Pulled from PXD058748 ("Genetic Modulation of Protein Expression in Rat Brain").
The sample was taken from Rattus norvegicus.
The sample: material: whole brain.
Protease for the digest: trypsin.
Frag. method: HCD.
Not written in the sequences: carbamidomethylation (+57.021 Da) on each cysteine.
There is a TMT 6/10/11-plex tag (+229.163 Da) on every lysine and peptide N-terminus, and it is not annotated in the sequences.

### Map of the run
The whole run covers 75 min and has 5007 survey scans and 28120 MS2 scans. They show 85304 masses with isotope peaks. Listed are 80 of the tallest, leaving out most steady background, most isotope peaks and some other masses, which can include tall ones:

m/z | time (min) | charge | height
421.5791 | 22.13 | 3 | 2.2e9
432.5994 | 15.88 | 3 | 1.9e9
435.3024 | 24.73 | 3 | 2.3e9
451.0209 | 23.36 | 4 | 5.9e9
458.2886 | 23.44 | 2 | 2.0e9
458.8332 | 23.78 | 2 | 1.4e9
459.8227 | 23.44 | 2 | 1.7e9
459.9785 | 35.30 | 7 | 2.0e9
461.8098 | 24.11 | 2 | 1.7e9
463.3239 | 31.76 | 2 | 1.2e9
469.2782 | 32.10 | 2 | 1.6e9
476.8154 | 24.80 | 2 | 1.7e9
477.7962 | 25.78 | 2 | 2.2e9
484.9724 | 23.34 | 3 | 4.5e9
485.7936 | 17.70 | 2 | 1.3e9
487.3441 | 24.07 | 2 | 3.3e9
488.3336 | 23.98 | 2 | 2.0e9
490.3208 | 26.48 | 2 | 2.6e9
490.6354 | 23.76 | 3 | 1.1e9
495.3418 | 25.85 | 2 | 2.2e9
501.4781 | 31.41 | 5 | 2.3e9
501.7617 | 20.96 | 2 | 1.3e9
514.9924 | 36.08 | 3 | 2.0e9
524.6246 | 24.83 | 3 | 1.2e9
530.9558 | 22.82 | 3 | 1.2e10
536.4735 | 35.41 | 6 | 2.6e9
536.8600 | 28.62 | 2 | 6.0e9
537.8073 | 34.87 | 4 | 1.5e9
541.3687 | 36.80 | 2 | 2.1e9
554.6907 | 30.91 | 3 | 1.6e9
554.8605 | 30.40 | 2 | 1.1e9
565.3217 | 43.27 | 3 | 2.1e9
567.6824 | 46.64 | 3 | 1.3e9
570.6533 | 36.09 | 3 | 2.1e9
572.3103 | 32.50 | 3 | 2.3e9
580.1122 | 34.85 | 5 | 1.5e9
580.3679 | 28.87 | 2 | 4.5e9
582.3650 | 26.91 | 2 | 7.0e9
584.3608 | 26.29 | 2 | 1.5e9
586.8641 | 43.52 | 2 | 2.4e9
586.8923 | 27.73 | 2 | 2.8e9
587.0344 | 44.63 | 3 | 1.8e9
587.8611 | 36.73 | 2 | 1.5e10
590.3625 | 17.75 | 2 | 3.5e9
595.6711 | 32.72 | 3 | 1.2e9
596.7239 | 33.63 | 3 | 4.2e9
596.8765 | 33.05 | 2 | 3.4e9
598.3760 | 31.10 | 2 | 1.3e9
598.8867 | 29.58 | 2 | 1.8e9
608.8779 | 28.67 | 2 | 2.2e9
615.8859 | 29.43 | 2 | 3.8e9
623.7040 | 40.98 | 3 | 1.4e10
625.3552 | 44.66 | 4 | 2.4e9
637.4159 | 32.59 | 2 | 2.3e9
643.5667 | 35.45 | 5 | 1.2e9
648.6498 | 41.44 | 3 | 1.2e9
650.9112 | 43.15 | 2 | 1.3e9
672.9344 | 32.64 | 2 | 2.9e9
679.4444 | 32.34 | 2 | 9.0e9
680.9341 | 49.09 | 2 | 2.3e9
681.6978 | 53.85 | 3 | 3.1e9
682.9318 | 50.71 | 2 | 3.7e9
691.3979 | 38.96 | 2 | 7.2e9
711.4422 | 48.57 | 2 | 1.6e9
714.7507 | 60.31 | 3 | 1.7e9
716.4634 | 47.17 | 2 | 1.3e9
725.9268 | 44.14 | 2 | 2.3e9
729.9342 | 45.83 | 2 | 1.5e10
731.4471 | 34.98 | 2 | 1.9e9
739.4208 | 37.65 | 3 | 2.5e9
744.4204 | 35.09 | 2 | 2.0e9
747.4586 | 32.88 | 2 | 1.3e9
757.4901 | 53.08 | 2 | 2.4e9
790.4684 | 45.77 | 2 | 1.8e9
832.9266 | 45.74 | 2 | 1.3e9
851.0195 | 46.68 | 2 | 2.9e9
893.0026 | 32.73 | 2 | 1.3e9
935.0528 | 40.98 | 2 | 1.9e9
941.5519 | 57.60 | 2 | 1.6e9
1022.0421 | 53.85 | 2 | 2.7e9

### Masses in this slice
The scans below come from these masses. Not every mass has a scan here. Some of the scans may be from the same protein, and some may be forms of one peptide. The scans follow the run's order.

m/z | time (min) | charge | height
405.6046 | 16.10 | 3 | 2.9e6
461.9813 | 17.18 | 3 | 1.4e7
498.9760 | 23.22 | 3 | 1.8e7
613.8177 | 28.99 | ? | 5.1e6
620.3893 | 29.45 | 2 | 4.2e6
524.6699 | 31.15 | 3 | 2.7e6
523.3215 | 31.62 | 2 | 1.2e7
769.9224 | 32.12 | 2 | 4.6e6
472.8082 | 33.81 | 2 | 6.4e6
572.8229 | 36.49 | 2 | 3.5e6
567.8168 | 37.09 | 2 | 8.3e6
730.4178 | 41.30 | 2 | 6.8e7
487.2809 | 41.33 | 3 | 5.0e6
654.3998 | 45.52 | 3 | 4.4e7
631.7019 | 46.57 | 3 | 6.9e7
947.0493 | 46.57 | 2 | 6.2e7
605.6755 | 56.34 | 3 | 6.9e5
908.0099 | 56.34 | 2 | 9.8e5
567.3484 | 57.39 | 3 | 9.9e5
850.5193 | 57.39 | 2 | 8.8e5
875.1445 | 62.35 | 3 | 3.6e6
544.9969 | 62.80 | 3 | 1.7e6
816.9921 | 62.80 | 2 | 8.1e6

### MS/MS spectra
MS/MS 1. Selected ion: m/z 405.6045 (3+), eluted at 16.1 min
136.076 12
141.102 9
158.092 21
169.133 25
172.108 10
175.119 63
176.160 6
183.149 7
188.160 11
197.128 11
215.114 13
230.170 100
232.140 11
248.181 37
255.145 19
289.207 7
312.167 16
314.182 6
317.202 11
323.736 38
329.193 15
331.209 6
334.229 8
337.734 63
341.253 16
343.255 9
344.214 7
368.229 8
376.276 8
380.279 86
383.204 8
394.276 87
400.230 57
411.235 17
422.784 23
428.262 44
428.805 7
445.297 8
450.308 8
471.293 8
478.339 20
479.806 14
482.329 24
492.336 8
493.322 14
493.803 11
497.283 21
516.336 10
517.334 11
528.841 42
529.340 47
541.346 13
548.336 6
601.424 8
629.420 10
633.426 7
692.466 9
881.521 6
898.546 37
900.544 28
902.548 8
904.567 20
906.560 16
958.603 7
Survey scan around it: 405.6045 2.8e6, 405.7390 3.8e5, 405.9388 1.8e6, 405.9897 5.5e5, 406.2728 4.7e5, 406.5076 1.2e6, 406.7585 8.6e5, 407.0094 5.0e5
Fragment assignments: 158.09 [y1-NH3] | 175.12 [y1] | 215.11 [y2-NH3] | 230.17 [cleaved tag] | 232.14 [y2] | 289.21 [a1] | 314.18 [y3-NH3] | 317.20 [b1] | 331.21 [y3] | 337.73 [b2++] | 394.28 [b3++] | 411.24 [y4-NH3] | 428.26 [y4] | 492.34 [b5++] | 541.35 [y5]
Assignment: SKLPVGR [99%]

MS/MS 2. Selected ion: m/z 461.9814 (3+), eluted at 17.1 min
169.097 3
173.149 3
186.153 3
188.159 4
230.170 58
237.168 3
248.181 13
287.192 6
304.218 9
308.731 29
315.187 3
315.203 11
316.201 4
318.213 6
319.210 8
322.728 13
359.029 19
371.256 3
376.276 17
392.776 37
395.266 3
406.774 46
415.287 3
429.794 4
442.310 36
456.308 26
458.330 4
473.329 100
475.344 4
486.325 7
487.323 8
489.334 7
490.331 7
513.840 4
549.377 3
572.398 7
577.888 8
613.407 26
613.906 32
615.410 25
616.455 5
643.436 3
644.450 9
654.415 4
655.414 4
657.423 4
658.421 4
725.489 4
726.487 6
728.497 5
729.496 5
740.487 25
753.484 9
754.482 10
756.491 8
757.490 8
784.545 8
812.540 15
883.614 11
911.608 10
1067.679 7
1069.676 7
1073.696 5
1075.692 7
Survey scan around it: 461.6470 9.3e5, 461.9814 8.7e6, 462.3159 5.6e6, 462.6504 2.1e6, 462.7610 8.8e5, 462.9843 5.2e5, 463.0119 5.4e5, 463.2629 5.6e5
Fragment assignments: 230.17 [cleaved tag] | 237.17 [y2++] | 287.19 [b1] | 322.73 [b2++] | 371.26 [b3++] | 376.28 [y1] | 406.77 [b4++] | 456.31 [b5++] | 473.33 [y2] | 549.38 [y6++] | 572.40 [y3] | 616.46 [a2] | 643.44 [y4] | 644.45 [b2] | 740.49 [y5] | 784.55 [a4] | 812.54 [b4] | 883.61 [a5] | 911.61 [b5]
Assignment: GKPAVPK [99%]

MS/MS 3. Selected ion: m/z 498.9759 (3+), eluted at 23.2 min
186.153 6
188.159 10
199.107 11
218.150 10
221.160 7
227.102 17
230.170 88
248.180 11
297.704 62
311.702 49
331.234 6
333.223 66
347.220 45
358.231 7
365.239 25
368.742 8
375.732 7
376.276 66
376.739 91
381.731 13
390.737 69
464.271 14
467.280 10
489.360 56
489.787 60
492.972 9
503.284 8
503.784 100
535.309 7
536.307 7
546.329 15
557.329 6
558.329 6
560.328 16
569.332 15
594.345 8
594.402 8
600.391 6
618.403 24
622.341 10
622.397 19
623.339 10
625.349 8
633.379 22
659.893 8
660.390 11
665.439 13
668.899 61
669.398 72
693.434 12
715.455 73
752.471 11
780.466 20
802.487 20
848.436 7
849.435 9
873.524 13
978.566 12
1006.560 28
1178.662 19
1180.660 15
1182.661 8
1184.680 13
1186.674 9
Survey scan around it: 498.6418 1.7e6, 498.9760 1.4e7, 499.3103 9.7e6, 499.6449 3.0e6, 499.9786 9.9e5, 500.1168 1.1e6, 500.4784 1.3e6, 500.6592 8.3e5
Fragment assignments: 230.17 [cleaved tag] | 358.23 [y4++] | 376.28 [y1] | 381.73 [b5-H2O++] | 390.74 [b5++] | 489.36 [y2] | 492.97 [parent-H2O+++] | 503.78 [b7++] | 560.33 [b8++] | 600.39 [y3-H2O] | 618.40 [y3] | 715.46 [y4] | 752.47 [a5] | 780.47 [b5] | 978.57 [a7] | 1006.56 [b7]
Assignment: HVGTRPELK [40%] or anything else [60%]

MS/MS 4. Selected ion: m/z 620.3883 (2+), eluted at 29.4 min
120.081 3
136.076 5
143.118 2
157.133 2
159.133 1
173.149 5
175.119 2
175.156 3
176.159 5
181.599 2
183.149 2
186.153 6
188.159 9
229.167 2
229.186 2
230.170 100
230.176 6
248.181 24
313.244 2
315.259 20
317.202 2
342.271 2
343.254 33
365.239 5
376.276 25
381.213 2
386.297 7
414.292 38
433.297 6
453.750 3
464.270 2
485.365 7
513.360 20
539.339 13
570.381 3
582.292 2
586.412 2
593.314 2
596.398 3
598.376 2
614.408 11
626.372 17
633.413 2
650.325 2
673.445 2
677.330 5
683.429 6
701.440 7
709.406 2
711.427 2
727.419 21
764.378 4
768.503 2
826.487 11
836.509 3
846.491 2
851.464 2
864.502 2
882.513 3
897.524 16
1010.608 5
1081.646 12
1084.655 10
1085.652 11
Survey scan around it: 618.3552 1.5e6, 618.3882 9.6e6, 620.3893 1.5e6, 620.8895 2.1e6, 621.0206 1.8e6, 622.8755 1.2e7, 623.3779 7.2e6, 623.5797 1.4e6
Fragment assignments: 136.08 [immonium Y] | 230.17 [cleaved tag] | 315.26 [a1] | 343.25 [b1] | 376.28 [y1] | 386.30 [a2] | 414.29 [b2] | 485.37 [a3] | 513.36 [b3] | 539.34 [y2] | 586.41 [a4] | 596.40 [b4-H2O] | 614.41 [b4] | 626.37 [y3] | 673.45 [a5] | 683.43 [b5-H2O] | 701.44 [b5] | 709.41 [y4-H2O] | 727.42 [y4] | 826.49 [y5] | 836.51 [a6] | 846.49 [b6-H2O] | 864.50 [b6] | 897.52 [y6]
Assignment: LAVTSYK [99%]

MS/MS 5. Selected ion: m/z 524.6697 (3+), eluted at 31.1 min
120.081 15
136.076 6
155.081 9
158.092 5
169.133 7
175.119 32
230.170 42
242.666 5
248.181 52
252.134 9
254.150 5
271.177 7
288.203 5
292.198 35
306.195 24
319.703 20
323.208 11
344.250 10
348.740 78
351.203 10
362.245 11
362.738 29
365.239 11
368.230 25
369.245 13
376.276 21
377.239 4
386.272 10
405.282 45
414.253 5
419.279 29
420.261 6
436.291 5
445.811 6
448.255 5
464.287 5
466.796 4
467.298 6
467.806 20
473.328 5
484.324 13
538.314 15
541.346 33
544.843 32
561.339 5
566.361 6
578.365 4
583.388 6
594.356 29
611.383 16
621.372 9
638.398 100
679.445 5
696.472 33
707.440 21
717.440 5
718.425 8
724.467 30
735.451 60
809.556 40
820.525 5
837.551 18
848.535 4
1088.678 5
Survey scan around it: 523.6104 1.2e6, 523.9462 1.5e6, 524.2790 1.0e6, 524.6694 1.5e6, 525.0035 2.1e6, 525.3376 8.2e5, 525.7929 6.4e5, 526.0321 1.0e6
Fragment assignments: 155.08 [PG internal] | 158.09 [y1-NH3] | 175.12 [y1] | 230.17 [cleaved tag] | 242.67 [y4++] | 252.13 [PPG internal] | 254.15 [GPV internal] | 271.18 [y5++] | 288.20 [y2] | 306.20 [b4++] | 319.70 [y6++] | 351.20 [PGPV internal] | 362.74 [b5++] | 368.23 [y7++] | 386.27 [b1] | 419.28 [b6++] | 448.26 [PPGPV internal] | 464.29 [PGPVL internal] | 467.30 [y4-NH3] | 467.81 [b7++] | 484.32 [y4] | 541.35 [y5] | 544.84 [b9++] | 561.34 [PPGPVL internal] | 583.39 [a4] | 594.36 [b4-NH3] | 611.38 [b4] | 621.37 [y6-NH3] | 638.40 [y6] | 696.47 [a5] | 707.44 [b5-NH3] | 718.43 [y7-NH3] | 724.47 [b5] | 735.45 [y7] | 809.56 [a6] | 820.53 [b6-NH3] | 837.55 [b6] | 848.54 [y8] | 1088.68 [b9]
Assignment: RPGALLPPGPVLR [99%]

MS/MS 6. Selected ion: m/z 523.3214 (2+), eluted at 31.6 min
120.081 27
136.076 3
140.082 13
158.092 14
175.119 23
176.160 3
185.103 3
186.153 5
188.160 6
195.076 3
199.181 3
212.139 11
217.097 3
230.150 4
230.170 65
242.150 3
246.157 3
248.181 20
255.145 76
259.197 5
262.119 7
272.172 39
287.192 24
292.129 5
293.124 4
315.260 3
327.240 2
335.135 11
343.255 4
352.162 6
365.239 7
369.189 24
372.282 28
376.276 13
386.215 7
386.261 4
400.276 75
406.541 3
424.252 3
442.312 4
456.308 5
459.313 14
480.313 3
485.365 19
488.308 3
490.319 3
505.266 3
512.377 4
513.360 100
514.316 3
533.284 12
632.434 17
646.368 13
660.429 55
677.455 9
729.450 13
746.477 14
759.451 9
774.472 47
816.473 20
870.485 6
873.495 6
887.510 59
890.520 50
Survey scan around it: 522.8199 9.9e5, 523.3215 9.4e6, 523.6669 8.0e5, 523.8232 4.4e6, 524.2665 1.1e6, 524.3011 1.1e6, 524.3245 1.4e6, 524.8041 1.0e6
Fragment assignments: 120.08 [immonium F] | 158.09 [y1-NH3] | 175.12 [y1] | 230.17 [cleaved tag] | 255.15 [y2-NH3] | 259.20 [a1] | 262.12 [FN internal] | 272.17 [y2] | 287.19 [b1] | 369.19 [y3-NH3] | 372.28 [a2] | 386.22 [y3] | 400.28 [b2] | 485.37 [a3] | 513.36 [b3] | 514.32 [parent-H2O++] | 533.28 [y4] | 632.43 [a4] | 646.37 [y5] | 660.43 [b4] | 746.48 [a5] | 759.45 [y6] | 774.47 [b5]
Assignment: GLIFNPR [99%]

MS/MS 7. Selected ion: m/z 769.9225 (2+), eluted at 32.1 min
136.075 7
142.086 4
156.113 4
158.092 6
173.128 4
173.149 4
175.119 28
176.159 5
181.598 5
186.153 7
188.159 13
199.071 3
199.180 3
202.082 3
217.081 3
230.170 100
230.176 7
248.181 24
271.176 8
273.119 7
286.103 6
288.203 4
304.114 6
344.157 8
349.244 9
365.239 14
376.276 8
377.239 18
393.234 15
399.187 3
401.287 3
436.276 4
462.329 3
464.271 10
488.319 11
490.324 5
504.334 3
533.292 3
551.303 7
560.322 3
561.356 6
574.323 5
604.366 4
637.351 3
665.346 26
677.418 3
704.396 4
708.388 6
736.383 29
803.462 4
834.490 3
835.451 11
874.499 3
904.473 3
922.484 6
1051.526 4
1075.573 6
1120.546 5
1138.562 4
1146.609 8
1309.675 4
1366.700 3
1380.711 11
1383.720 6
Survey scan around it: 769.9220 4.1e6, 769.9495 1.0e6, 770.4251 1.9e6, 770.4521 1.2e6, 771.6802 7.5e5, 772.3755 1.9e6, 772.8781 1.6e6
Fragment assignments: 136.08 [immonium Y] | 158.09 [y1-NH3] | 175.12 [y1] | 199.07 [SE-H2O internal] | 202.08 [SN internal] | 217.08 [SE internal] | 230.17 [cleaved tag] | 271.18 [y2-NH3] | 273.12 [ASN internal] | 286.10 [SES-H2O internal] | 288.20 [y2] | 304.11 [SES internal] | 344.16 [ASNA internal] | 365.24 [a1] | 393.23 [b1] | 401.29 [y3] | 436.28 [a2] | 464.27 [b2] | 488.32 [y4] | 533.29 [b3-H2O] | 551.30 [b3] | 637.35 [a4] | 665.35 [b4] | 704.40 [y6] | 708.39 [a5] | 736.38 [b5] | 803.46 [y7] | 835.45 [b6] | 874.50 [y8] | 904.47 [b7-H2O] | 922.48 [b7] | 1051.53 [b8] | 1075.57 [y10] | 1120.55 [b9-H2O] | 1138.56 [b9] | 1146.61 [y11]
Assignment: YASNAVSESLIR [99%]

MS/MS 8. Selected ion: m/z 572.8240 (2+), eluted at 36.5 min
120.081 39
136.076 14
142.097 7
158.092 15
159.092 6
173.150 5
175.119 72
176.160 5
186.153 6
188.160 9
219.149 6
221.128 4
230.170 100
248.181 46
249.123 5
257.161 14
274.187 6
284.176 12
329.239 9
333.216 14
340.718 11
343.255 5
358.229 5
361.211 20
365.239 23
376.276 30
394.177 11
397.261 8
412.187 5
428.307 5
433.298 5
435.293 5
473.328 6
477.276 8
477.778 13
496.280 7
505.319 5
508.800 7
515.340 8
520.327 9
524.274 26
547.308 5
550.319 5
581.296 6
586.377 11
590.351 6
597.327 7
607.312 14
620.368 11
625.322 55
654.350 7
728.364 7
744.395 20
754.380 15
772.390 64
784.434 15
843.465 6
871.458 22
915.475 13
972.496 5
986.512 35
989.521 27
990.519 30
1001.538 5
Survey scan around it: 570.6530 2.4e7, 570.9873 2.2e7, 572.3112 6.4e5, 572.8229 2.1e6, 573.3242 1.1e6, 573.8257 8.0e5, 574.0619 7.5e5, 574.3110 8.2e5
Fragment assignments: 120.08 [immonium F] | 136.08 [immonium Y] | 158.09 [y1-NH3] | 175.12 [y1] | 221.13 [TF-CO internal] | 230.17 [cleaved tag] | 249.12 [TF internal] | 257.16 [y2-NH3] | 274.19 [y2] | 333.22 [a1] | 361.21 [b1] | 394.18 [YTF-H2O internal] | 412.19 [YTF internal] | 496.28 [a2] | 520.33 [y4] | 524.27 [b2] | 597.33 [a3] | 607.31 [b3-H2O] | 625.32 [b3] | 744.40 [a4] | 754.38 [b4-H2O] | 772.39 [b4] | 784.43 [y6] | 843.47 [a5] | 871.46 [b5]
Assignment: MYTFVVR [98%]

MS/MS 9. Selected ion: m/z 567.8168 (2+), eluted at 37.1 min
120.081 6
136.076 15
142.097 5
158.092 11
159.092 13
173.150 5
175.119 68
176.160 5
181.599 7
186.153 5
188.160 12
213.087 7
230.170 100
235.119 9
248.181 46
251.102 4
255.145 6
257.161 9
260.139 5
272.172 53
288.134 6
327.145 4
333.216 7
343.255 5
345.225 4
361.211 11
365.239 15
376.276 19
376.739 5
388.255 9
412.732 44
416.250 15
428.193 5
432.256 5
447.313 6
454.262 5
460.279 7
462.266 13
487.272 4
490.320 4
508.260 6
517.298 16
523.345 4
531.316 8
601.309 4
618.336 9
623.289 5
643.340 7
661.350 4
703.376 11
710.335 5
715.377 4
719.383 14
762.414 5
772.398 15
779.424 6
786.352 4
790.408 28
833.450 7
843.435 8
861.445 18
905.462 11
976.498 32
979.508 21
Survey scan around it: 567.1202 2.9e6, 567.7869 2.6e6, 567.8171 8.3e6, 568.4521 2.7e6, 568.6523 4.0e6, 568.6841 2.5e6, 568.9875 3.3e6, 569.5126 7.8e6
Fragment assignments: 158.09 [y1-NH3] | 159.09 [immonium W] | 175.12 [y1] | 230.17 [cleaved tag] | 257.16 [y2-NH3] | 345.23 [y3] | 388.26 [a1] | 416.25 [b1] | 432.26 [y4] | 517.30 [b2] | 601.31 [y5-NH3] | 618.34 [y5] | 703.38 [b3] | 719.38 [y6] | 762.41 [a4] | 772.40 [b4-H2O] | 790.41 [b4] | 833.45 [a5] | 843.44 [b5-H2O] | 861.45 [b5]
Assignment: WTWSAVR [99%]

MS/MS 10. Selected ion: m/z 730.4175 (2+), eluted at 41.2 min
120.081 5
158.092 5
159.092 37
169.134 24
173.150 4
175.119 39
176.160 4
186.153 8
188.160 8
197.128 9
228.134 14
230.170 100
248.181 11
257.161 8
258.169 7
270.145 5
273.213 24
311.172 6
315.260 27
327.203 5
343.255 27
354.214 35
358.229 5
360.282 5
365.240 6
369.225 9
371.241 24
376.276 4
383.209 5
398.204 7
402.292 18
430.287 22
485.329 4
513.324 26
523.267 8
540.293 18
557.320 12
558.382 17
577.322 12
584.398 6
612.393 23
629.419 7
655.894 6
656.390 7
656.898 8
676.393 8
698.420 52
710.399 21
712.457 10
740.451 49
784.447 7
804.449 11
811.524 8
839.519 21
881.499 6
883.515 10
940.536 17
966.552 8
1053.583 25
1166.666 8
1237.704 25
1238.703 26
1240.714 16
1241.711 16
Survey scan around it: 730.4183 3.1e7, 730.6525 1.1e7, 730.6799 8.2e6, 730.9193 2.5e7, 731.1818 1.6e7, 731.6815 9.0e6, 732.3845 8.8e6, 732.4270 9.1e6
Fragment assignments: 158.09 [y1-NH3] | 159.09 [immonium W] | 175.12 [y1] | 230.17 [cleaved tag] | 257.16 [y2-NH3] | 315.26 [a1] | 327.20 [VQV internal] | 343.26 [b1] | 354.21 [y3-NH3] | 371.24 [y3] | 383.21 [VWP internal] | 402.29 [a2] | 430.29 [b2] | 513.32 [b3-CH4SO] | 540.29 [y4-NH3] | 557.32 [y4] | 577.32 [b3] | 612.39 [b4-CH4SO] | 656.39 [y5] | 676.39 [b4] | 698.42 [parent-CH4SO++] | 740.45 [b5-CH4SO] | 784.45 [y6] | 804.45 [b5] | 839.52 [b6-CH4SO] | 883.52 [y7] | 966.55 [y8-CH4SO] | 1053.58 [y9-CH4SO]
Assignment: LSM(+15.99)VQVWPVR [99%]

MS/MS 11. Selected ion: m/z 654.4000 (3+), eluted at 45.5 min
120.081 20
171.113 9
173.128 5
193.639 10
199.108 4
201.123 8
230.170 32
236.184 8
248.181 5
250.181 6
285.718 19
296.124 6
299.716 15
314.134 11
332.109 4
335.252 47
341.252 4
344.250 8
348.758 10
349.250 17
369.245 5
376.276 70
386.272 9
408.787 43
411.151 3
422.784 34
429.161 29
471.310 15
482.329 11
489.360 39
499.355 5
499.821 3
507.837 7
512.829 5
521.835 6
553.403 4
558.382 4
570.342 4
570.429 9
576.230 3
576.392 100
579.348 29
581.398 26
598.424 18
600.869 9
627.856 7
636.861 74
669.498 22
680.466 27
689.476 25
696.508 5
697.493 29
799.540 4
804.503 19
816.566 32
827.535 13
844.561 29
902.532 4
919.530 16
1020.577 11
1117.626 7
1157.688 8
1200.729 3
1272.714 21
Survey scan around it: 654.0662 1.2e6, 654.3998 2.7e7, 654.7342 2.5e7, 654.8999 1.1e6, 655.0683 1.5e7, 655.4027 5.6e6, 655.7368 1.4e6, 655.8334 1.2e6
Fragment assignments: 120.08 [immonium F] | 171.11 [PT-CO internal] | 173.13 [IS-CO internal] | 193.64 [b1++] | 199.11 [PT internal] | 201.12 [IS internal] | 230.17 [cleaved tag] | 250.18 [b2++] | 296.12 [PTD-H2O internal] | 299.72 [b3++] | 314.13 [PTD internal] | 332.11 [TDD internal] | 349.25 [b4++] | 376.28 [y1] | 386.27 [b1] | 422.78 [b5++] | 429.16 [PTDD internal] | 471.31 [b6++] | 482.33 [b2-NH3] | 489.36 [y2] | 499.36 [b2] | 512.83 [b7-H2O++] | 521.84 [b7++] | 558.38 [y3-H2O] | 570.34 [b8-H2O++] | 570.43 [a3] | 576.39 [y3] | 579.35 [b8++] | 581.40 [b3-NH3] | 598.42 [b3] | 627.86 [b9-H2O++] | 636.86 [b9++] | 669.50 [a4] | 680.47 [b4-NH3] | 689.48 [y4] | 697.49 [b4] | 804.50 [y5] | 816.57 [a5] | 827.54 [b5-NH3] | 844.56 [b5] | 919.53 [y6] | 1020.58 [y7] | 1117.63 [y8] | 1157.69 [b8] | 1272.71 [b9]
Assignment: RLVVFPTDDISLK [99%]

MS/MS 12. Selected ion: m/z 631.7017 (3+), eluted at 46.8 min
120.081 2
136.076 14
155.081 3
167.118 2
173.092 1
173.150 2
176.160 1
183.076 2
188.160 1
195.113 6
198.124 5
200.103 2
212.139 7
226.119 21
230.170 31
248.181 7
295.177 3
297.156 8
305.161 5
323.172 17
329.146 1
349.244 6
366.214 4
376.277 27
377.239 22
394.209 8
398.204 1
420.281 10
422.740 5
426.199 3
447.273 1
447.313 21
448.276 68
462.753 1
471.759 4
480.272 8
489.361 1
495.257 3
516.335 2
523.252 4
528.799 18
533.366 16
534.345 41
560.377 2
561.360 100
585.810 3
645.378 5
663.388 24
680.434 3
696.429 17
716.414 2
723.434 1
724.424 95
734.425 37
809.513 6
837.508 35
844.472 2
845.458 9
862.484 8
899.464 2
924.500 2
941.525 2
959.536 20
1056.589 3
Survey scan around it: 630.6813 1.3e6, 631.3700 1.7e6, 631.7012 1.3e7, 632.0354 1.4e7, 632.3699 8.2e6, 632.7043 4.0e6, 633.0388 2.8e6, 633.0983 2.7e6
Fragment assignments: 120.08 [immonium F] | 136.08 [immonium Y] | 167.12 [PP-CO internal] | 195.11 [PP internal] | 198.12 [PQ-CO internal] | 200.10 [QA internal] | 226.12 [PQ internal] | 230.17 [cleaved tag] | 297.16 [PQA internal] | 323.17 [PPQ internal] | 329.15 [QAE internal] | 349.24 [a1] | 376.28 [y1] | 377.24 [b1] | 394.21 [PPQA internal] | 420.28 [a2] | 422.74 [y6-H2O++] | 426.20 [PQAE internal] | 447.31 [y2] | 448.28 [b2] | 471.76 [y7-NH3++] | 480.27 [y7++] | 516.34 [y3-H2O] | 523.25 [PPQAE internal] | 528.80 [y8++] | 533.37 [a3] | 534.35 [y3] | 561.36 [b3] | 645.38 [y4-H2O] | 663.39 [y4] | 696.43 [a4] | 716.41 [y5-H2O] | 724.42 [b4] | 734.43 [y5] | 809.51 [a5] | 837.51 [b5] | 844.47 [y6-H2O] | 845.46 [y6-NH3] | 862.48 [y6] | 941.53 [y7-H2O] | 959.54 [y7] | 1056.59 [y8]
Assignment: FAIYLPPQAESAK [99%]

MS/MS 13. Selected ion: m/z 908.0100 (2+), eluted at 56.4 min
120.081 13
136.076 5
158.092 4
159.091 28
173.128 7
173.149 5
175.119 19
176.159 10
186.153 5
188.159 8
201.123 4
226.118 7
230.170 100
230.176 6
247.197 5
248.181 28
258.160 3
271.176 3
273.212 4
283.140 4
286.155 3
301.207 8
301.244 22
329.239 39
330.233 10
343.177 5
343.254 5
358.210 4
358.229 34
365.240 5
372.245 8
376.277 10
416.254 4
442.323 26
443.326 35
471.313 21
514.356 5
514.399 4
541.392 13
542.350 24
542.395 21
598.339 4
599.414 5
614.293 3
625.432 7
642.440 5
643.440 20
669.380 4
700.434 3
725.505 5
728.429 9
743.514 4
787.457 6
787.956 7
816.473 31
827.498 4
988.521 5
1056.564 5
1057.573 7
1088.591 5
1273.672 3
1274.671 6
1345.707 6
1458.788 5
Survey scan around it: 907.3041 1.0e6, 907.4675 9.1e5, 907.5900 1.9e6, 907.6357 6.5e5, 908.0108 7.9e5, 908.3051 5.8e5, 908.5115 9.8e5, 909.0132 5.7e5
Fragment assignments: 158.09 [y1-NH3] | 159.09 [immonium W] | 175.12 [y1] | 230.17 [cleaved tag] | 271.18 [y2-NH3] | 330.23 [a1] | 343.18 [WVG internal] | 358.21 [y3-NH3] | 358.23 [b1] | 471.31 [b2] | 514.36 [a3] | 542.35 [b3] | 700.43 [a4] | 728.43 [b4] | 816.47 [y7] | 827.50 [b5] | 988.52 [y9] | 1056.56 [b8] | 1057.57 [b8 M+1] | 1273.67 [y11]
Assignment: QLAWVGDGVWVSIR [99%]

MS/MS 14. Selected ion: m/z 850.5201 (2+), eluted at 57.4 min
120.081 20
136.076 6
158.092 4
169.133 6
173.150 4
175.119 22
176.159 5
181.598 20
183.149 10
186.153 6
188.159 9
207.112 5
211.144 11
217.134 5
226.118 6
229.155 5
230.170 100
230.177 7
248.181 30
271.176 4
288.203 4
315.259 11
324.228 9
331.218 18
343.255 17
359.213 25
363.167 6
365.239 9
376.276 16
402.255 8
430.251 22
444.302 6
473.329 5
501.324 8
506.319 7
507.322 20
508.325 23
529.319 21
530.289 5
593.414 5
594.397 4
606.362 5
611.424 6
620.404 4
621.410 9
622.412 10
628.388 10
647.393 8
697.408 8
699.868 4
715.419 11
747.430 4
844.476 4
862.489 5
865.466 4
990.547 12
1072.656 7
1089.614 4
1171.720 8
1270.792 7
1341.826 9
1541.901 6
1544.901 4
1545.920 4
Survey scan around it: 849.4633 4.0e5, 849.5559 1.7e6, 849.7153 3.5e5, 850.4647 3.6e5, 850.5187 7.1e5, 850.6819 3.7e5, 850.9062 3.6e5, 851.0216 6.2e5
Fragment assignments: 120.08 [immonium F] | 158.09 [y1-NH3] | 175.12 [y1] | 230.17 [cleaved tag] | 271.18 [y2-NH3] | 288.20 [y2] | 324.23 [PLI internal] | 331.22 [a1] | 359.21 [b1] | 363.17 [SFQ internal] | 402.26 [a2] | 430.25 [b2] | 501.32 [a3] | 529.32 [b3] | 594.40 [y5-NH3] | 611.42 [y5] | 628.39 [b4] | 697.41 [b5-H2O] | 715.42 [b5] | 844.48 [b6-H2O] | 862.49 [b6] | 990.55 [b7] | 1072.66 [y9] | 1089.61 [b8] | 1171.72 [y10] | 1270.79 [y11] | 1341.83 [y12]
Assignment: EAVVSFQVPLILR [99%]

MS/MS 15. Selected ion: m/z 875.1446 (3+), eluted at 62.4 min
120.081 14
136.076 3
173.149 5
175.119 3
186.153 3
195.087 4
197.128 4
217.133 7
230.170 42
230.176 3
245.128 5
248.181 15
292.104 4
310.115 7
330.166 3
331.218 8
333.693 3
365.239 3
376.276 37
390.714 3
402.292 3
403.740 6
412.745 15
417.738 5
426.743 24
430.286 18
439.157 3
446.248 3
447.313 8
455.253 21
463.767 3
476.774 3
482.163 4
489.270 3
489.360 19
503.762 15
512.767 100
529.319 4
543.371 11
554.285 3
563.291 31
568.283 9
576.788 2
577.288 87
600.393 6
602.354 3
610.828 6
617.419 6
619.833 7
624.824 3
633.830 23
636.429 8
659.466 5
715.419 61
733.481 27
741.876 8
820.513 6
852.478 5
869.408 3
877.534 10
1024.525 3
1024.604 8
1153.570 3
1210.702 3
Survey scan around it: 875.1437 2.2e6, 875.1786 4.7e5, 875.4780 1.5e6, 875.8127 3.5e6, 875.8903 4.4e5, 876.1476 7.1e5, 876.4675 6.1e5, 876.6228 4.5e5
Fragment assignments: 120.08 [immonium F] | 195.09 [HG internal] | 217.13 [PF-CO internal] | 230.17 [cleaved tag] | 245.13 [PF internal] | 310.12 [GDH internal] | 331.22 [b1] | 376.28 [y1] | 402.29 [a2] | 417.74 [b6-H2O++] | 426.74 [b6++] | 430.29 [b2] | 439.16 [HGDE internal] | 446.25 [b7-H2O++] | 455.25 [b7++] | 489.36 [y2] | 503.76 [b8-H2O++] | 512.77 [b8++] | 543.37 [b3] | 568.28 [b9-H2O++] | 577.29 [b9++] | 600.39 [b4] | 624.82 [b10-H2O++] | 633.83 [b10++] | 636.43 [y3] | 715.42 [b5] | 733.48 [y4] | 741.88 [b12-H2O++] | 820.51 [y5] | 852.48 [b6] | 877.53 [y6] | 1024.53 [b8] | 1024.60 [y7] | 1153.57 [b9] | 1210.70 [y9]
Assignment: TVIGDHGDELFSVFGSPFLK [50%] or TVIGDHGDEIFSVFGSPFLK [50%]
Mass alone cannot separate the I and L versions.

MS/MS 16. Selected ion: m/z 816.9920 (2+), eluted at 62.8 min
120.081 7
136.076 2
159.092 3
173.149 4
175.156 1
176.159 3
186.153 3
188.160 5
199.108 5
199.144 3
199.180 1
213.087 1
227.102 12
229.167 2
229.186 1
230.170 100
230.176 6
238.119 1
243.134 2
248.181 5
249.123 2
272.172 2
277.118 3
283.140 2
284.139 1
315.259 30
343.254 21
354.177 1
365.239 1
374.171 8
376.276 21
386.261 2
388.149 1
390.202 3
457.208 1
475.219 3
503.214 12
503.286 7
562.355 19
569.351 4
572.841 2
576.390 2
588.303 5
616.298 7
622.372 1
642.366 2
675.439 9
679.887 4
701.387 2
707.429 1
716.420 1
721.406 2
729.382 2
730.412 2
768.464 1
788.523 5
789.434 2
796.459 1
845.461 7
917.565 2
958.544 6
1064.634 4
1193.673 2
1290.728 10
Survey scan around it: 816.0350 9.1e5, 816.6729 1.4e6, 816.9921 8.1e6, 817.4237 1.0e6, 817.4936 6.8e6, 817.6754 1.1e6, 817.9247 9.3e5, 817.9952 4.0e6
Fragment assignments: 120.08 [immonium F] | 159.09 [immonium W] | 230.17 [cleaved tag] | 315.26 [a1] | 343.25 [b1] | 374.17 [PEF internal] | 376.28 [y1] | 390.20 [FEL internal] | 503.21 [PEFE internal] | 503.29 [FELL internal] | 562.36 [y2] | 569.35 [b3] | 616.30 [PEFEL internal] | 675.44 [y3] | 716.42 [b4] | 729.38 [PEFELL internal] | 788.52 [y4] | 845.46 [b5] | 917.57 [y5] | 958.54 [b6] | 1064.63 [y6] | 1193.67 [y7] | 1290.73 [y8]
Assignment: IPEFELLWK [99%]

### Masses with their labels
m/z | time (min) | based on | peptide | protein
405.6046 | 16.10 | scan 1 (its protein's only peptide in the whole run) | SKLPVGR | Sdhaf4 (rests on one peptide)
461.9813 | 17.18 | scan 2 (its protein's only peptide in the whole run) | GKPAVPK | Strip2 (rests on one peptide)
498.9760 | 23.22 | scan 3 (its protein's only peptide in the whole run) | HVGTRPELK (only a guess) | Nfilz, if the peptide is right (rests on one peptide)
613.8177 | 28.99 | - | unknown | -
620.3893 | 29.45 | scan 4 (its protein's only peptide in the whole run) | LAVTSYK | Kif13b (rests on one peptide)
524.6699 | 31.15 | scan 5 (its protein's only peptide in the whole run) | RPGALLPPGPVLR | Ano8 (rests on one peptide)
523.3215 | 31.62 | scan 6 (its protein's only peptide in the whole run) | GLIFNPR | Washc5 (rests on one peptide)
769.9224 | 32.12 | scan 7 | YASNAVSESLIR | Dnpep
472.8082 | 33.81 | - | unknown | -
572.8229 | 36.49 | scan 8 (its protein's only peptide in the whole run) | MYTFVVR | Ttl (rests on one peptide)
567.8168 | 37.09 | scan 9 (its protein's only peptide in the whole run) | WTWSAVR | Tacc1 (rests on one peptide)
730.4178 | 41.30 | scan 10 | LSM(+15.99)VQVWPVR | Atp6v1a
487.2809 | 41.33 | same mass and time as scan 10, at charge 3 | LSM(+15.99)VQVWPVR | Atp6v1a
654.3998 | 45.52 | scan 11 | RLVVFPTDDISLK | L1cam
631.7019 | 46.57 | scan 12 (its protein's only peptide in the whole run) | FAIYLPPQAESAK | Esd (rests on one peptide)
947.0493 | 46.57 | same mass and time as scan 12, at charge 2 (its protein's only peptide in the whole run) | FAIYLPPQAESAK | Esd (rests on one peptide)
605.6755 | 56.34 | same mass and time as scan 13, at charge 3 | QLAWVGDGVWVSIR | Spag9
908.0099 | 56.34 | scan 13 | QLAWVGDGVWVSIR | Spag9
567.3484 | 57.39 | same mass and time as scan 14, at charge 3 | EAVVSFQVPLILR | Sidt2
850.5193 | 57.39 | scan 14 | EAVVSFQVPLILR | Sidt2
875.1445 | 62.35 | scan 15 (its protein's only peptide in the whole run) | TVIGDHGDELFSVFGSPFLK (I or L uncertain) | Ces1d (rests on one peptide)
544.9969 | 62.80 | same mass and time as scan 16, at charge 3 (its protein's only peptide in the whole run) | IPEFELLWK | Ints3 (rests on one peptide)
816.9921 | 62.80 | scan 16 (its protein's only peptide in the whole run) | IPEFELLWK | Ints3 (rests on one peptide)